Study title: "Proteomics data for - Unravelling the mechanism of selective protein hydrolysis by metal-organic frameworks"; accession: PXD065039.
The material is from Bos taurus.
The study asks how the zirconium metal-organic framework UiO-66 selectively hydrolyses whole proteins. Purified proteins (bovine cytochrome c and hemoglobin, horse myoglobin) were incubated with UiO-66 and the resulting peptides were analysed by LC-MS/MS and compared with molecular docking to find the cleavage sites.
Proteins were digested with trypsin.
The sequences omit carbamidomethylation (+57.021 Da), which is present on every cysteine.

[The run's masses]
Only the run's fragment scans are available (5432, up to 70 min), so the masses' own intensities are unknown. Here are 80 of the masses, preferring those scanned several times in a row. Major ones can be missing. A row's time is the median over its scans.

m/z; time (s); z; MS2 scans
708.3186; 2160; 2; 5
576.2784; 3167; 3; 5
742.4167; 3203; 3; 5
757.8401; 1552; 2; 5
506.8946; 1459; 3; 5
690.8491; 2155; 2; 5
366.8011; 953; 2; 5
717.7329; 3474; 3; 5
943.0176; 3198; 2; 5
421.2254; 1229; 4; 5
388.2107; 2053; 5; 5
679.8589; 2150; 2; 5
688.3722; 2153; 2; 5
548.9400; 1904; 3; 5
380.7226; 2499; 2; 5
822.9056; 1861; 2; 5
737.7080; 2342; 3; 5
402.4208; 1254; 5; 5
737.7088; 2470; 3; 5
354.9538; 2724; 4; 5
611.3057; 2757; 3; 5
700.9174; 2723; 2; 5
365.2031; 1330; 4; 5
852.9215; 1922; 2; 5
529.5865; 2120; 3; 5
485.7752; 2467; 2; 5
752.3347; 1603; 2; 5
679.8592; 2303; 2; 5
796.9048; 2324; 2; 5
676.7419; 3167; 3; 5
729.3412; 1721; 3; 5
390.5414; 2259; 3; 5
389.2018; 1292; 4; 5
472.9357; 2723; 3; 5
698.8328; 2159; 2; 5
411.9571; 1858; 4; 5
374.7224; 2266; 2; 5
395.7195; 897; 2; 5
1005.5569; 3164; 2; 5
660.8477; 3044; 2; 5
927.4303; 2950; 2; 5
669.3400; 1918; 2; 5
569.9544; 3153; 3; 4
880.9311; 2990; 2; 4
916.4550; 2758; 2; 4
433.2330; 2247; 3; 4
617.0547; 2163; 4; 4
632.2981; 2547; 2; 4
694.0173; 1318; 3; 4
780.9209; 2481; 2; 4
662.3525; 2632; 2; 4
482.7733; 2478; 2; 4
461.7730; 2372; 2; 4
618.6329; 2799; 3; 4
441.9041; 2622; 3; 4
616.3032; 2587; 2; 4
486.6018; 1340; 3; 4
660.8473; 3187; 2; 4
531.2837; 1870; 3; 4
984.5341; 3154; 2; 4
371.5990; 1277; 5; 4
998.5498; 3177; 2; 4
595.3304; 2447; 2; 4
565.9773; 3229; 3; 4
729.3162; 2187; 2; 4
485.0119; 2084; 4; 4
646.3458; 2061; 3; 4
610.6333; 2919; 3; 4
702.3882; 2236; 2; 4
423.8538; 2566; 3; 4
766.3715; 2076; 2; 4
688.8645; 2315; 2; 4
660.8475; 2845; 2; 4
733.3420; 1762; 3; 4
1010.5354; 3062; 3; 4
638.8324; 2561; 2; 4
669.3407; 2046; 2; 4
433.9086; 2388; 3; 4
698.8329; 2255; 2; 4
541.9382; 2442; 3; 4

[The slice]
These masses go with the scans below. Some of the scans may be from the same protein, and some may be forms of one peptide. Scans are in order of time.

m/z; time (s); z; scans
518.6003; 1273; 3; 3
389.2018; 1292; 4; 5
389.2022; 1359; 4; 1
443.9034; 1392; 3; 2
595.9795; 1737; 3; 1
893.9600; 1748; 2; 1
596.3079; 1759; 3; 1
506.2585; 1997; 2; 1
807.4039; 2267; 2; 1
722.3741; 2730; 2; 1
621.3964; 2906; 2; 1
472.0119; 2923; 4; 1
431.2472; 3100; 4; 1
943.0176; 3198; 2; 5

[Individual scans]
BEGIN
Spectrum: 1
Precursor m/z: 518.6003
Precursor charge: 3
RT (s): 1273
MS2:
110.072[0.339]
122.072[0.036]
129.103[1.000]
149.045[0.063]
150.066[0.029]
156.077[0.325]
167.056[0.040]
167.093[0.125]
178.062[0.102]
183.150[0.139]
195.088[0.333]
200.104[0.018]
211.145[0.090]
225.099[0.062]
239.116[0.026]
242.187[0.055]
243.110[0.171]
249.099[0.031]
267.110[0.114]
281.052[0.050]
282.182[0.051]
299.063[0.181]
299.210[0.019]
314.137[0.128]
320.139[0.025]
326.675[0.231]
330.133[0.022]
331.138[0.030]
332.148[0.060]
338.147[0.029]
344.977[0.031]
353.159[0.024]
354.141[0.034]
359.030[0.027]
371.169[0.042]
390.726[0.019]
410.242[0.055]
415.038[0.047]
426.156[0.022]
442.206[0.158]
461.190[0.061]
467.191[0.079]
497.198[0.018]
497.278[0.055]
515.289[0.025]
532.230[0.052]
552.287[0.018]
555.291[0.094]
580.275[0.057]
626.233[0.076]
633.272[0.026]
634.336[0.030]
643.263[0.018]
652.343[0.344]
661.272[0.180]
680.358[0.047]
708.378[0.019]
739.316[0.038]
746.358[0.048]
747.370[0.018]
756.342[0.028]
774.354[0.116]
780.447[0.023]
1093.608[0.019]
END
Labelled peaks:
y1	156.077
y2	243.110
y3	371.169
y4	442.206
y5	555.291
y6	652.343
y6^2+	326.675
y7	780.447
y7^2+	390.726
y10	1093.608
y12^2+	680.358
b2	195.088
b3	332.148
b4	461.190
b5	532.230
b6	661.272
b6^2+	331.138
b7	774.354
y2-H2O	225.099
y3-H2O	353.159
y3-NH3	354.141
y6-H2O	634.336
b3-H2O	314.137
b6-H2O	643.263
b7-H2O	756.342
a2	167.093
a7	746.358
int. PL-CO	183.150
int. AQ	200.104
int. PL	211.145
int. HE-CO	239.116
int. LK	242.187
int. HE-H2O	249.099
int. HE	267.110
int. PLA	282.182
int. HEA-H2O	320.139
int. EAE	330.133
int. HEA	338.147
int. PLAQ	410.242
int. HEAE	467.191
int. PLAQS	497.278
H immonium	110.072
Putative peptide: GHHEAELKPLAQSH
Est. probability: 99%

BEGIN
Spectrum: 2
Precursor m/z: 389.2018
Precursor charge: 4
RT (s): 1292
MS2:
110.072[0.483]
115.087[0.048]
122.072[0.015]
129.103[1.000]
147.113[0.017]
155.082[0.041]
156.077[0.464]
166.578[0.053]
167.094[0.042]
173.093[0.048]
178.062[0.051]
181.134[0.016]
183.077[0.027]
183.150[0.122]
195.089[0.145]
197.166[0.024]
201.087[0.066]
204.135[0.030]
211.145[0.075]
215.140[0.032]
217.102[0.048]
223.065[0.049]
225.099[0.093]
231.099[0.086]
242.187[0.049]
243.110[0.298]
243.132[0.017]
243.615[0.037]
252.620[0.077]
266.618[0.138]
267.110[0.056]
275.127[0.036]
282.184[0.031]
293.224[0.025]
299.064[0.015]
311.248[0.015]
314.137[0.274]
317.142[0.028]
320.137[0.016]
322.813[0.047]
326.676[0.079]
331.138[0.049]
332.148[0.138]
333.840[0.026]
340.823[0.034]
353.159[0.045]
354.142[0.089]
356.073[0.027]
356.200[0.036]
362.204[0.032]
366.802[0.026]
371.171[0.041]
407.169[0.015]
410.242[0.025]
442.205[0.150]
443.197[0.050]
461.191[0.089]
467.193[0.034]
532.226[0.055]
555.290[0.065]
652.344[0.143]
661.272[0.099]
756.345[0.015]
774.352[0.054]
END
Same neutral mass as scan 1, in a different charge state and at about the same time. Shared peaks include that scan's b7, y1, y2, y3, y4, y5, y6 and y6^2+.
Labelled peaks:
y1	156.077
y2	243.110
y3	371.171
y4	442.205
y5	555.290
y6	652.344
y6^2+	326.676
b2	195.089
b3	332.148
b3^2+	166.578
b4	461.191
b4^2+	231.099
b5	532.226
b5^2+	266.618
b6	661.272
b6^2+	331.138
b7	774.352
b9^3+	333.840
y2-H2O	225.099
y3-H2O	353.159
y3-NH3	354.142
b3-H2O	314.137
b7-H2O	756.345
a2	167.094
int. EA-CO	173.093
int. EA-H2O	183.077
int. PL-CO	183.150
int. EA	201.087
int. PL	211.145
int. LK	242.187
int. HE	267.110
int. HH	275.127
int. PLA	282.184
int. PLAQ	410.242
int. HEAE	467.193
H immonium	110.072
Putative peptide: GHHEAELKPLAQSH
Est. probability: 99%

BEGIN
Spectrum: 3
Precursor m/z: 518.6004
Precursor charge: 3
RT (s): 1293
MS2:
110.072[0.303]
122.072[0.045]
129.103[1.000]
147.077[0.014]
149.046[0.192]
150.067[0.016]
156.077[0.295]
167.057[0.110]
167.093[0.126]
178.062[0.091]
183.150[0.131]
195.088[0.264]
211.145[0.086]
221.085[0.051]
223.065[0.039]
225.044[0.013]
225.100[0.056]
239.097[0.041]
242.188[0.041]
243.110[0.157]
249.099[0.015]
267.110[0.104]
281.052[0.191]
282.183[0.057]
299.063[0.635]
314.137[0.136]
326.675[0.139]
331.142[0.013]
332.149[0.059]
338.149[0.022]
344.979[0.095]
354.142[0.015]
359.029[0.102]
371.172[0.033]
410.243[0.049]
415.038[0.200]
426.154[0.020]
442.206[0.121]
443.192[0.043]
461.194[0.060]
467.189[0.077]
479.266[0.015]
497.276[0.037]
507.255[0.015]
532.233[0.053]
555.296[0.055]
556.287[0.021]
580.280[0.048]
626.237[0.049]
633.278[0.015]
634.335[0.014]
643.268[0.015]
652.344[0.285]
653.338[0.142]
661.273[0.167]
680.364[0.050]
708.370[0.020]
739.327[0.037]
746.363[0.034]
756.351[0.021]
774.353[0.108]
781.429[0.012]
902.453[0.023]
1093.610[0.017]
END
The same precursor as scan 1 and at about the same time. Recurring here: that scan's y2, y3, y4, y5, y6, y6^2+, y10 and y12^2+.
Labelled peaks:
y1	156.077
y2	243.110
y3	371.172
y4	442.206
y5	555.296
y6	652.344
y6^2+	326.675
y10	1093.610
y12^2+	680.364
b2	195.088
b3	332.149
b4	461.194
b5	532.233
b6	661.273
b6^2+	331.142
b7	774.353
b8	902.453
y2-H2O	225.100
y3-NH3	354.142
y6-H2O	634.335
b3-H2O	314.137
b6-H2O	643.268
b7-H2O	756.351
a2	167.093
a6	633.278
a7	746.363
int. PLA	282.183
int. HEA	338.149
int. PLAQ	410.243
int. HEAE	467.189
int. PLAQS	497.276
H immonium	110.072
Putative peptide: GHHEAELKPLAQSH
Est. probability: 99%

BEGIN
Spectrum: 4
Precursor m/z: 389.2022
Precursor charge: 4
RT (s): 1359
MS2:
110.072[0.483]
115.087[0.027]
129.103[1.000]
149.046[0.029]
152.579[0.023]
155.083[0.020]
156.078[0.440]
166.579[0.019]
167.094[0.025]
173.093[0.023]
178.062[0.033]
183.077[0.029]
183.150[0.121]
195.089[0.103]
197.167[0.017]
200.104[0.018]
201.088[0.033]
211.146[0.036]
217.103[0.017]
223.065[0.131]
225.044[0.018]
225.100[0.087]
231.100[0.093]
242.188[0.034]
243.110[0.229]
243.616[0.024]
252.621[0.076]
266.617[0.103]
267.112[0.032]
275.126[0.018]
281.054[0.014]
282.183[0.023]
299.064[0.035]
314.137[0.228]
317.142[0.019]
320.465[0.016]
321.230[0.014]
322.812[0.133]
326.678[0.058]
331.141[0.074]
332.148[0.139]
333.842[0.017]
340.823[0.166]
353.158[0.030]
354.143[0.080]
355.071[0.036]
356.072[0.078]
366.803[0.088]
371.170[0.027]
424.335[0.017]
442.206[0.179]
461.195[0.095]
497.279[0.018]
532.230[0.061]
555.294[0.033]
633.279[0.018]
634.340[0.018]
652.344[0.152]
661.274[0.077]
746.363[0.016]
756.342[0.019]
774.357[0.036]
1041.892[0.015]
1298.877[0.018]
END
The same neutral mass as scan 3, in a different charge state. The peaks in common include that scan's b7, y1, y2, y3, y4, y5, y6 and y6^2+.
Labelled peaks:
y1	156.078
y2	243.110
y3	371.170
y4	442.206
y5	555.294
y6	652.344
y6^2+	326.678
b2	195.089
b3	332.148
b3^2+	166.579
b4	461.195
b4^2+	231.100
b5	532.230
b5^2+	266.617
b6	661.274
b6^2+	331.141
b7	774.357
b9^3+	333.842
y2-H2O	225.100
y3-H2O	353.158
y3-NH3	354.143
y6-H2O	634.340
b3-H2O	314.137
b7-H2O	756.342
a2	167.094
a6	633.279
a7	746.363
int. EA-CO	173.093
int. EA-H2O	183.077
int. PL-CO	183.150
int. AQ	200.104
int. EA	201.088
int. PL	211.146
int. LK	242.188
int. HE	267.112
int. HH	275.126
int. PLA	282.183
int. PLAQS	497.279
H immonium	110.072
Putative peptide: GHHEAELKPLAQSH
Est. probability: 99%

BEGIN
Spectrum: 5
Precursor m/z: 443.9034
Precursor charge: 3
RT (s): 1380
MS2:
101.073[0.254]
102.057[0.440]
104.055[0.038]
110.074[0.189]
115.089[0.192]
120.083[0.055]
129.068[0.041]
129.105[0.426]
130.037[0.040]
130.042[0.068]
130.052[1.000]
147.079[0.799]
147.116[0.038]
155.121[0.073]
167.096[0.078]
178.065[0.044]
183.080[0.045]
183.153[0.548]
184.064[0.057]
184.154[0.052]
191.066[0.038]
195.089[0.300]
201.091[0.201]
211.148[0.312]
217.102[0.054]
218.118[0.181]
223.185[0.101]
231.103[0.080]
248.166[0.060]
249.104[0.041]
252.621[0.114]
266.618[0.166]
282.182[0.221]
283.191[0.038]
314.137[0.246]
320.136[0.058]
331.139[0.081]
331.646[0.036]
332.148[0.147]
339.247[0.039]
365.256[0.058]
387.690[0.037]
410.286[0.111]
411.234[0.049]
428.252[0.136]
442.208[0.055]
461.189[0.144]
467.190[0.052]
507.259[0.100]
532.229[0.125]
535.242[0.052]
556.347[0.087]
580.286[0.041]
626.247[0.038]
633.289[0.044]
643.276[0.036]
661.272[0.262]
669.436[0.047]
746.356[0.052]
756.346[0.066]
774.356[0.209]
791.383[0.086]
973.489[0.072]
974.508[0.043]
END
Compared with scan 2, the neutral mass is about 224.09 Da lighter. Shared peaks include scan 2's b2, b3, b4, b5, b5^2+, b6, b6^2+ and b7. Moved by the same mass: that scan's y3 to 147.079 (y1 here), y6 to 428.252 (y4 here).
Labelled peaks:
y1	147.079
y4	428.252
y5	556.347
y6	669.436
b2	195.089
b3	332.148
b4	461.189
b5	532.229
b5^2+	266.618
b6	661.272
b6^2+	331.139
b7	774.356
y1-NH3	130.052
b3-H2O	314.137
b7-H2O	756.346
a2	167.096
a7	746.356
int. PLA	282.182
int. HEAE	467.190
H immonium	110.074
Putative peptide: GHHEAELKPLAQ
Est. probability: 99%

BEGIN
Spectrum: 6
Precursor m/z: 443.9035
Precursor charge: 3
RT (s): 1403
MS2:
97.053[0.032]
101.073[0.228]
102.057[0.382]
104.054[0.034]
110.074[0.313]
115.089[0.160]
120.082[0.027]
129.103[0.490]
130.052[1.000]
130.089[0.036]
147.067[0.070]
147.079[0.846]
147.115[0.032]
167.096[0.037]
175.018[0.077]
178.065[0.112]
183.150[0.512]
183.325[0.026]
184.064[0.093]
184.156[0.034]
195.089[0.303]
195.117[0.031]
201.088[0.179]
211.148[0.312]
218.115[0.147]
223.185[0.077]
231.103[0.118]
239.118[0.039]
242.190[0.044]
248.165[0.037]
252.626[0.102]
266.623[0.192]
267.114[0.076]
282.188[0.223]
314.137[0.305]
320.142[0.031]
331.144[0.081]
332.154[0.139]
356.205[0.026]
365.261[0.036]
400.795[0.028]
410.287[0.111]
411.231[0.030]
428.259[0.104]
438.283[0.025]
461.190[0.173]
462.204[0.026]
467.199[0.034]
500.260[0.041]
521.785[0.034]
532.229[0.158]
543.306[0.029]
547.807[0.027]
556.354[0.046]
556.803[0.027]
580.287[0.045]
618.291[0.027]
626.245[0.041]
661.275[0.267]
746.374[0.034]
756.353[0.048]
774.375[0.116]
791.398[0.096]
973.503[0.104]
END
Same precursor as scan 5 and at about the same time. Shared peaks include scan 5's b4, b5, b5^2+, b6, b6^2+, y1, y4 and y5.
Labelled peaks:
y1	147.079
y2	218.115
y4	428.259
y5	556.354
b2	195.089
b3	332.154
b4	461.190
b4^2+	231.103
b5	532.229
b5^2+	266.623
b6	661.275
b6^2+	331.144
b7	774.375
b9^2+	500.260
b10^2+	556.803
y1-NH3	130.052
y2-NH3	201.088
y4-NH3	411.231
b3-H2O	314.137
b7-H2O	756.353
b10-H2O^2+	547.807
a2	167.096
int. PL-CO	183.150
int. PL	211.148
int. HE-CO	239.118
int. LK	242.190
int. HE	267.114
Q immonium	101.073
E immonium	102.057
H immonium	110.074
int. PL-CO iso1	184.156
Putative peptide: GHHEAELKPLAQ
Est. probability: 99%

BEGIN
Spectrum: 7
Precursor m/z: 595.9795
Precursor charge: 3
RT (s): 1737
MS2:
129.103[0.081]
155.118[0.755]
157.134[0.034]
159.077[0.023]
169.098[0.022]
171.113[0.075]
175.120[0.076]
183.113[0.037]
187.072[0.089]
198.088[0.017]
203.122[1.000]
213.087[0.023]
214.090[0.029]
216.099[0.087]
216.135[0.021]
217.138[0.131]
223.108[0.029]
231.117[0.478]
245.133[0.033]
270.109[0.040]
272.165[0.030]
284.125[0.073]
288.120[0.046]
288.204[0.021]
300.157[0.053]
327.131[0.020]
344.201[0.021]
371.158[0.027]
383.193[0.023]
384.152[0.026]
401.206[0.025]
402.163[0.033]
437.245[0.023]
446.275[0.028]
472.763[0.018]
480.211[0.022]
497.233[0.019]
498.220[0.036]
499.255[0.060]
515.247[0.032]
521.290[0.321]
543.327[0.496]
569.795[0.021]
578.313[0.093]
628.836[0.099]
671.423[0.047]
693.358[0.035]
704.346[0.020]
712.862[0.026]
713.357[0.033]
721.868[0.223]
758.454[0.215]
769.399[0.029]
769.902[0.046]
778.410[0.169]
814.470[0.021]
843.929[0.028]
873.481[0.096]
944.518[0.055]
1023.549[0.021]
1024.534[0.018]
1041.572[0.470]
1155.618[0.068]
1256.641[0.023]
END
Labelled peaks:
y1	175.120
y2	288.204
y4	446.275
y5	543.327
y5^2+	272.165
y6	671.423
y7	758.454
y8	873.481
y8^2+	437.245
y9	944.518
y9^2+	472.763
y10	1041.572
y10^2+	521.290
y11	1155.618
y11^2+	578.313
y12^2+	628.836
y13^2+	693.358
y14^2+	721.868
y15^2+	778.410
y16^2+	843.929
b2	231.117
b3	344.201
y11-NH3^2+	569.795
y14-H2O^2+	712.862
y14-NH3^2+	713.357
y15-H2O^2+	769.399
y15-NH3^2+	769.902
a2	203.122
int. GT	159.077
int. PA	169.098
int. LG	171.113
int. GE	187.072
int. TN-H2O	198.088
int. TN	216.099
int. SK	216.135
int. ML-CO	217.138
int. ML	245.133
int. GET-H2O	270.109
int. PAD	284.125
int. GET	288.120
int. LGE	300.157
int. PADS	371.158
int. LGET	401.206
int. GETN	402.163
int. PADSK	499.255
Putative peptide: VMLGETNPADSKPGTIR
Est. probability: 99%

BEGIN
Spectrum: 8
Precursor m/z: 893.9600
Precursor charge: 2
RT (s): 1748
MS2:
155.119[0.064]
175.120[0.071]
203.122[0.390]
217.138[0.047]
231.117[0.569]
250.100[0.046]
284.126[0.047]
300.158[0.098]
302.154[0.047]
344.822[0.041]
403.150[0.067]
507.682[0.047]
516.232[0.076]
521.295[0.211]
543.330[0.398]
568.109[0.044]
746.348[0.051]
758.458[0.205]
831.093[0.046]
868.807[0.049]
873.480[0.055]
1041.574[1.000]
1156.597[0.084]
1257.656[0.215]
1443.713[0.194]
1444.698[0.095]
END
Compared with scan 7, this peptide measures about 0.99 Da heavier. Recurring here: scan 7's b2, y1, y5, y7, y8, y10 and y10^2+. Moved by the same mass: scan 7's y11 to 1156.597.
Labelled peaks:
y1	175.120
y5	543.330
y7	758.458
y8	873.480
y10	1041.574
y10^2+	521.295
y11	1156.597
y12	1257.656
y14	1443.713
b2	231.117
b7	746.348
a2	203.122
int. N(deam)PA	284.126
int. LGE	300.158
int. MLG	302.154
int. GETN(deam)	403.150
Putative peptide: VMLGETN(deam)PADSKPGTIR
Est. probability: 99%

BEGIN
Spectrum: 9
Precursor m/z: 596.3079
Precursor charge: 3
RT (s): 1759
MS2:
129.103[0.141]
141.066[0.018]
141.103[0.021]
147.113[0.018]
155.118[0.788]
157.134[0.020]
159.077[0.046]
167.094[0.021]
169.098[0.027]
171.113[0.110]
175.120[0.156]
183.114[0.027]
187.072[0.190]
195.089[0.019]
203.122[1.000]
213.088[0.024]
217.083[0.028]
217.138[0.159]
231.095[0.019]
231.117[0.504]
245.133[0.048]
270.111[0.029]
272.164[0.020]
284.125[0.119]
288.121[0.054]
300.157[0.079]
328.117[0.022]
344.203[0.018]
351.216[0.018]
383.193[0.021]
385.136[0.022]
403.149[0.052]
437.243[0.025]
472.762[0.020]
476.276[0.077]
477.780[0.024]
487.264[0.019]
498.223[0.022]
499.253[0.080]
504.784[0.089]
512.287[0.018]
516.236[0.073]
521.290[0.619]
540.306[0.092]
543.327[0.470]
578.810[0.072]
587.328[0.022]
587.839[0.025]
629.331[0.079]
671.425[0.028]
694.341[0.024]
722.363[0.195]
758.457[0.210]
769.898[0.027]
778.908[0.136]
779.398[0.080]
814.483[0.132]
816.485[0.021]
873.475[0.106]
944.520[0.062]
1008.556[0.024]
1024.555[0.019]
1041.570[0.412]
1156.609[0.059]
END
The same neutral mass as scan 8, at another charge and at about the same time. Shared peaks include that scan's b2, y1, y5, y7, y8, y10, y10^2+ and y11.
Labelled peaks:
y1	175.120
y5	543.327
y5^2+	272.164
y6	671.425
y7	758.457
y8	873.475
y8^2+	437.243
y9	944.520
y9^2+	472.762
y10	1041.570
y10^2+	521.290
y11	1156.609
y11^2+	578.810
y12^2+	629.331
y14^2+	722.363
y15^2+	778.908
b2	231.117
b3	344.203
y10-NH3	1024.555
y10-H2O^2+	512.287
y15-H2O^2+	769.898
a2	203.122
int. GT-H2O	141.066
int. PA-CO	141.103
int. GT	159.077
int. PA	169.098
int. LG	171.113
int. GE	187.072
int. N(deam)P	213.088
int. TN(deam)	217.083
int. ML-CO	217.138
int. ML	245.133
int. GET-H2O	270.111
int. N(deam)PA	284.125
int. GET	288.121
int. LGE	300.157
int. GETN(deam)	403.149
int. PADSK	499.253
Putative peptide: VMLGETN(deam)PADSKPGTIR
Est. probability: 99%

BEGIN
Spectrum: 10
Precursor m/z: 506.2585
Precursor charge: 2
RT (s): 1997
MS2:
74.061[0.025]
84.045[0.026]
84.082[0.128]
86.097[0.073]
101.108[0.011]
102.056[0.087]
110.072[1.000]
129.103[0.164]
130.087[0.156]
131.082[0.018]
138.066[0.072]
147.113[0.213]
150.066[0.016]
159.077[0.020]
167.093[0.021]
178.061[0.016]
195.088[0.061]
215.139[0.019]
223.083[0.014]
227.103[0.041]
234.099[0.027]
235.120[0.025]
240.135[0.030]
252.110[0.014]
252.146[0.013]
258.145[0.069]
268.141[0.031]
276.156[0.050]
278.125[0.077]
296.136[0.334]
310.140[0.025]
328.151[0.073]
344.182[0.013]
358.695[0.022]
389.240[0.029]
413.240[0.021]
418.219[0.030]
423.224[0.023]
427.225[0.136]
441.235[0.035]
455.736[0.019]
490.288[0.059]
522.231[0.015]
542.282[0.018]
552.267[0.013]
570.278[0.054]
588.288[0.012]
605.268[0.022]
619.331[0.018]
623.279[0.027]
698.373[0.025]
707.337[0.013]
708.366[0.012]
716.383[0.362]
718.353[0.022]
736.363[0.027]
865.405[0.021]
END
Labelled peaks:
y1	147.113
y2	276.156
y3	389.240
y4	490.288
y5	619.331
y6	716.383
y6^2+	358.695
y7^2+	427.225
y8^2+	455.736
b2	159.077
b3	296.136
b5	522.231
b6	623.279
b7	736.363
b8	865.405
y1-H2O	129.103
y1-NH3	130.087
y2-H2O	258.145
y6-H2O	698.373
y7-H2O^2+	418.219
b3-H2O	278.125
b6-H2O	605.268
b7-H2O	718.353
a1	74.061
a2	131.082
a3	268.141
a7	708.366
int. GH-CO	167.093
int. GH	195.088
int. TL	215.139
int. PE	227.103
int. HP	235.120
int. PET-H2O	310.140
int. PET	328.151
int. ETL	344.182
int. PETL	441.235
int. PETLE	570.278
E-H2O immonium	84.045
K-NH3 immonium	84.082
L/I immonium	86.097
K immonium	101.108
E immonium	102.056
H immonium	110.072
Putative peptide: TGHPETLEK
Est. probability: 99%

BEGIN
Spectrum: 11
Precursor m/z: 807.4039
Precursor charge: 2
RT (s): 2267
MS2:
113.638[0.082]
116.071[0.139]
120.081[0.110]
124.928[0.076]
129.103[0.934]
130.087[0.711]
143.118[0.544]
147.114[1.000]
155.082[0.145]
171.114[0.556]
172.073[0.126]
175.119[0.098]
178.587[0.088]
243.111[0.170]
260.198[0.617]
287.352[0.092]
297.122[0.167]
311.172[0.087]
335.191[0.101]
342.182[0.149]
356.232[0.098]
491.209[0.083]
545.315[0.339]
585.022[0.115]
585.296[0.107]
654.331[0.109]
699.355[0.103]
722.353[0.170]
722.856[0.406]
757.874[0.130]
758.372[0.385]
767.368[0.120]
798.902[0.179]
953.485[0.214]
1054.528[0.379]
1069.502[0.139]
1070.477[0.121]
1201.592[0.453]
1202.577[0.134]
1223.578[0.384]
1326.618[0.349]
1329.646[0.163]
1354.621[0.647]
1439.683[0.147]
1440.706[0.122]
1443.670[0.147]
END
Labelled peaks:
y1	147.114
y2	260.198
y5	545.315
y9	953.485
y10	1054.528
y11	1201.592
y13	1329.646
y14^2+	722.353
y15^2+	757.874
b2	171.114
b4	342.182
b11	1069.502
b13	1223.578
b14	1354.621
y1-H2O	129.103
y1-NH3	130.087
a2	143.118
a14	1326.618
prec-NH3^2+	798.902
int. PG	155.082
int. NG	172.073
int. ANG	243.111
F immonium	120.081
Putative peptide: VANGAFTGEISPGMIK, carrying a sodium ion in place of a proton (+21.982 Da) at an undetermined site
Est. probability: 90%

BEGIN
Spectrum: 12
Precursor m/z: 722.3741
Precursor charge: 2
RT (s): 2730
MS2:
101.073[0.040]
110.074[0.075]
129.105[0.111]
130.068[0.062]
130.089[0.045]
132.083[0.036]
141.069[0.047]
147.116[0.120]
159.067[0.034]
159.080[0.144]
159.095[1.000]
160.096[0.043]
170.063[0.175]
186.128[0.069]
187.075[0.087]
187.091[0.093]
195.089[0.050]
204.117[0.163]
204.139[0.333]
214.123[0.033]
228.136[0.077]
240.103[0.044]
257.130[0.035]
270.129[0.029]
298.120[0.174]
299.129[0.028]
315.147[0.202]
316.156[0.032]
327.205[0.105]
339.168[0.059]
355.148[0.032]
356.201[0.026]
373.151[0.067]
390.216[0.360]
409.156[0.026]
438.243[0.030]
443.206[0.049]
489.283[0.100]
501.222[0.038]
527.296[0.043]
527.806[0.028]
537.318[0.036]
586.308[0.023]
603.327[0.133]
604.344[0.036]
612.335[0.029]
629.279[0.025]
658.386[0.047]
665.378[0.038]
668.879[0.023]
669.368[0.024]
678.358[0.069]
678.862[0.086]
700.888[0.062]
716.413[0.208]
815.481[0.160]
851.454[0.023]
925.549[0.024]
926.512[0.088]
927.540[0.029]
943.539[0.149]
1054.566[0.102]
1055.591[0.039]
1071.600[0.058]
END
Labelled peaks:
y1	147.116
y3	390.216
y4	489.283
y5	603.327
y6	716.413
y7	815.481
y8	943.539
y9	1071.600
b2	187.075
b3	373.151
b5	629.279
y1-NH3	130.089
y5-NH3	586.308
y8-NH3	926.512
y9-NH3	1054.566
int. VLN	327.205
int. WQQ	443.206
Putative peptide: GEWQQVLNVWGK
Est. probability: 99%

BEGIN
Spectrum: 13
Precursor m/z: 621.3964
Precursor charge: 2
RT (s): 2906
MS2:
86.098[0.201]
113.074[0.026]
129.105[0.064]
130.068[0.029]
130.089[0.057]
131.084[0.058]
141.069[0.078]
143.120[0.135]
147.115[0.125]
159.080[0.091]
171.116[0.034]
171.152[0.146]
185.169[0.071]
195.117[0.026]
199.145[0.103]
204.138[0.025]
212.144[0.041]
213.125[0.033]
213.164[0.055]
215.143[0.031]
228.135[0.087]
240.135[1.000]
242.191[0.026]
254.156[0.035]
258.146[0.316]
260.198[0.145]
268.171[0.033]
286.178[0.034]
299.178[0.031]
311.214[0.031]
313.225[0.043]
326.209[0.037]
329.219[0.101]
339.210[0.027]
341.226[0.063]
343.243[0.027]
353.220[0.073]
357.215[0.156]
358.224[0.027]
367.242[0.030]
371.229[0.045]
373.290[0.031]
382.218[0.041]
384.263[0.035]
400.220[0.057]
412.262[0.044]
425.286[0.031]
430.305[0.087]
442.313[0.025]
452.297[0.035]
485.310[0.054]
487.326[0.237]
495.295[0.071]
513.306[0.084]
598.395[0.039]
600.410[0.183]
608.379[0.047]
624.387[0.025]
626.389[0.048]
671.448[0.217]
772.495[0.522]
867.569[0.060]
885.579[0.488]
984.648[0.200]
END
Labelled peaks:
y1	147.115
y2	260.198
y4	430.305
y5	487.326
y6	600.410
y7	671.448
y8	772.495
y9	885.579
y10	984.648
b2	159.080
b3	258.146
b4	357.215
y1-NH3	130.089
y9-H2O	867.569
b2-H2O	141.069
b3-H2O	240.135
a2	131.084
a4	329.219
int. VV	199.145
int. LGG	228.135
int. LTA	286.178
L/I immonium	86.098
Putative peptide: GTVVLTALGGILK
Est. probability: 99%

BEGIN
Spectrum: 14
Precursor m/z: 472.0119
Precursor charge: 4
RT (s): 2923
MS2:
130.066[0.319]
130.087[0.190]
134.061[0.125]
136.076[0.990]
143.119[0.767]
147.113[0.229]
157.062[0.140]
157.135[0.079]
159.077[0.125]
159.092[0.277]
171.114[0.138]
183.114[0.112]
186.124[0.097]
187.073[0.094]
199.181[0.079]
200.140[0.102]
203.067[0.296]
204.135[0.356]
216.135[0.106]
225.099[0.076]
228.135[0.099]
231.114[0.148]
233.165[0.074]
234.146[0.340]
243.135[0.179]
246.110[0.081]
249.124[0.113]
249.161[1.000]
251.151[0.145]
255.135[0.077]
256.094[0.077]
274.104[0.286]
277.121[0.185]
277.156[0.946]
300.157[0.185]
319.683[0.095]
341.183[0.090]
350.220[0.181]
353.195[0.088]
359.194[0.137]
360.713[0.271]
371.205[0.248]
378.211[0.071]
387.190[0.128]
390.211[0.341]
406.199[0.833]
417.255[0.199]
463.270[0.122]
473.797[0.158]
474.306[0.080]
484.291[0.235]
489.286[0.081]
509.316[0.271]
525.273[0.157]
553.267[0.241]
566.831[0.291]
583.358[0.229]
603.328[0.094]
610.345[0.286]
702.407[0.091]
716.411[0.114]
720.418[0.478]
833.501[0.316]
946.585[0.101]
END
Labelled peaks:
y1	147.113
y2	234.146
y3	371.205
y4	484.291
y5	583.358
y6	720.418
y6^2+	360.713
y7	833.501
y7^2+	417.255
y8	946.585
y8^2+	473.797
y9^2+	509.316
y10^2+	566.831
y11^2+	610.345
b2	277.156
b3	406.199
b4	553.267
y1-NH3	130.087
y2-H2O	216.135
y3-H2O	353.195
y6-H2O	702.407
a2	249.161
a4	525.273
int. DA-CO	159.077
int. DA	187.073
int. SD	203.067
int. HS	225.099
int. LE	243.135
int. EF-CO	249.124
int. IH	251.151
int. SDA-H2O	256.094
int. SDA	274.104
int. EF	277.121
int. DAI	300.157
int. IHV	350.220
int. ISDA	387.190
Y immonium	136.076
Putative peptide: YLEFISDAIIHVLHSK
Est. probability: 99%

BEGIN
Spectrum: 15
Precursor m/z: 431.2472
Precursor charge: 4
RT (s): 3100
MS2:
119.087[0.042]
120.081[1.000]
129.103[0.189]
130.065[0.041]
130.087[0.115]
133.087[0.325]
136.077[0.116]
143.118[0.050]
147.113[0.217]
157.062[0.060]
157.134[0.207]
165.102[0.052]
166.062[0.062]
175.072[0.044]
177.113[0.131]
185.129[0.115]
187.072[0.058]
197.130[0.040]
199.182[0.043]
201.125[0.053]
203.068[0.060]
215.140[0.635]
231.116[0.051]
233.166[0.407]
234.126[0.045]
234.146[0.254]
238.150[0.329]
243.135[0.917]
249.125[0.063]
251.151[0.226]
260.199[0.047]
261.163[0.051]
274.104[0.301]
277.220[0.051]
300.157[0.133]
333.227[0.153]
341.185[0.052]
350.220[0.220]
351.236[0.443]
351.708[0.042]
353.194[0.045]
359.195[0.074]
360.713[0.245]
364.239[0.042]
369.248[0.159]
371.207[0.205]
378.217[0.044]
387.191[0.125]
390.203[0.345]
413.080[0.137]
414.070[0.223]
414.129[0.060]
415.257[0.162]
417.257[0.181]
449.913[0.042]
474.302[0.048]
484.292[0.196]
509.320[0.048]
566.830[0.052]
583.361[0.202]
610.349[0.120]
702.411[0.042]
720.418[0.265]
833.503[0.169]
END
Relative to scan 14, the neutral mass is about 163.06 Da lighter. Recurring here: that scan's y5, y6, y6^2+, y7, y7^2+, y9^2+, y10^2+ and y11^2+. Moved by the same mass: that scan's b3 to 243.135 (b2 here), b4 to 390.203 (b3 here).
Labelled peaks:
y1	147.113
y2	234.146
y3	371.207
y4	484.292
y5	583.361
y6	720.418
y6^2+	360.713
y7	833.503
y7^2+	417.257
y9^2+	509.320
y10^2+	566.830
y10^3+	378.217
y11^2+	610.349
b2	243.135
b3	390.203
y1-H2O	129.103
y1-NH3	130.087
y3-H2O	353.194
y6-H2O	702.411
y6-H2O^2+	351.708
a2	215.140
int. AI-CO	157.134
int. SD-CO	175.072
int. AI	185.129
int. DA	187.072
int. IS	201.125
int. SD	203.068
int. FI-CO	233.166
int. IH	251.151
int. FI	261.163
int. SDA	274.104
int. DAI	300.157
int. IHV	350.220
int. IIH	364.239
int. ISDA	387.191
F immonium	120.081
Putative peptide: LEFISDAIIHVLHSK
Est. probability: 99%

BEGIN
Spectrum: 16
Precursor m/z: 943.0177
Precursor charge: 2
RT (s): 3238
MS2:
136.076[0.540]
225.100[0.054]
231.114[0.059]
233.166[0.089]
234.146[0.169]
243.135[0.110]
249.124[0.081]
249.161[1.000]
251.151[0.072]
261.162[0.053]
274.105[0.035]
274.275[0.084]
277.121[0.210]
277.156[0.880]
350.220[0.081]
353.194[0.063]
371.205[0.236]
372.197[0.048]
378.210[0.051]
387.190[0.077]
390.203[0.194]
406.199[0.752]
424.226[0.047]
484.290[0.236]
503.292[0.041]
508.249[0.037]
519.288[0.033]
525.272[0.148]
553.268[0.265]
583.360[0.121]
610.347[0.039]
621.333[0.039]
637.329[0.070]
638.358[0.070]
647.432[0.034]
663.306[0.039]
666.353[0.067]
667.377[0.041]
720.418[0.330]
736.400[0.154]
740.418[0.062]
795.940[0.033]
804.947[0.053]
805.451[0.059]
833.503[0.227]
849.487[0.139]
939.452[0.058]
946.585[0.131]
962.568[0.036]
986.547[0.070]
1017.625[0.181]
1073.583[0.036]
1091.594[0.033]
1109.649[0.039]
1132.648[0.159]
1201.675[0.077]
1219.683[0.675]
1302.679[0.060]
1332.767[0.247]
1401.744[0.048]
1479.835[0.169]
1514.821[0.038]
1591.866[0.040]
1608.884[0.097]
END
The same neutral mass as scan 14, in a different charge state, but 5 min later. Recurring here: that scan's y2, y3, y4, y5, y6, y7, y8 and y11^2+.
Labelled peaks:
y2	234.146
y3	371.205
y4	484.290
y5	583.360
y6	720.418
y7	833.503
y8	946.585
y9	1017.625
y10	1132.648
y11	1219.683
y11^2+	610.347
y12	1332.767
y13	1479.835
y13^2+	740.418
y14	1608.884
y14^2+	804.947
b2	277.156
b3	406.199
b4	553.268
b5	666.353
b8	939.452
b11	1302.679
b12	1401.744
b13	1514.821
y3-H2O	353.194
y11-H2O	1201.675
y14-NH3	1591.866
y14-H2O^2+	795.940
a2	249.161
a4	525.272
a5	638.358
int. HS	225.100
int. FI-CO	233.166
int. LE	243.135
int. EF-CO	249.124
int. IH	251.151
int. FI	261.162
int. SDA	274.105
int. EF	277.121
int. IHV	350.220
int. ISDA	387.190
int. LEF	390.203
int. LEFI	503.292
Y immonium	136.076
y14^2+ iso1	805.451
Putative peptide: YLEFISDAIIHVLHSK
Est. probability: 99%

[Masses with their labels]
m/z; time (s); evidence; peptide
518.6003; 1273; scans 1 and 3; GHHEAELKPLAQSH
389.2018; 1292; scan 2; GHHEAELKPLAQSH
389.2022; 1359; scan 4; GHHEAELKPLAQSH
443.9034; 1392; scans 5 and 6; GHHEAELKPLAQ
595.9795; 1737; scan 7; VMLGETNPADSKPGTIR
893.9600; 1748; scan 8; VMLGETN(deam)PADSKPGTIR
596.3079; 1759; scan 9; VMLGETN(deam)PADSKPGTIR
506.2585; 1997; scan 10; TGHPETLEK
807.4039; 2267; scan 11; VANGAFTGEISPGMIK + a sodium ion in place of a proton (+21.982 Da) (site open)
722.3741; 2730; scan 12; GEWQQVLNVWGK
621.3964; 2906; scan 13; GTVVLTALGGILK
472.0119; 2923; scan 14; YLEFISDAIIHVLHSK
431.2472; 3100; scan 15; LEFISDAIIHVLHSK
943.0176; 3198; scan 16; YLEFISDAIIHVLHSK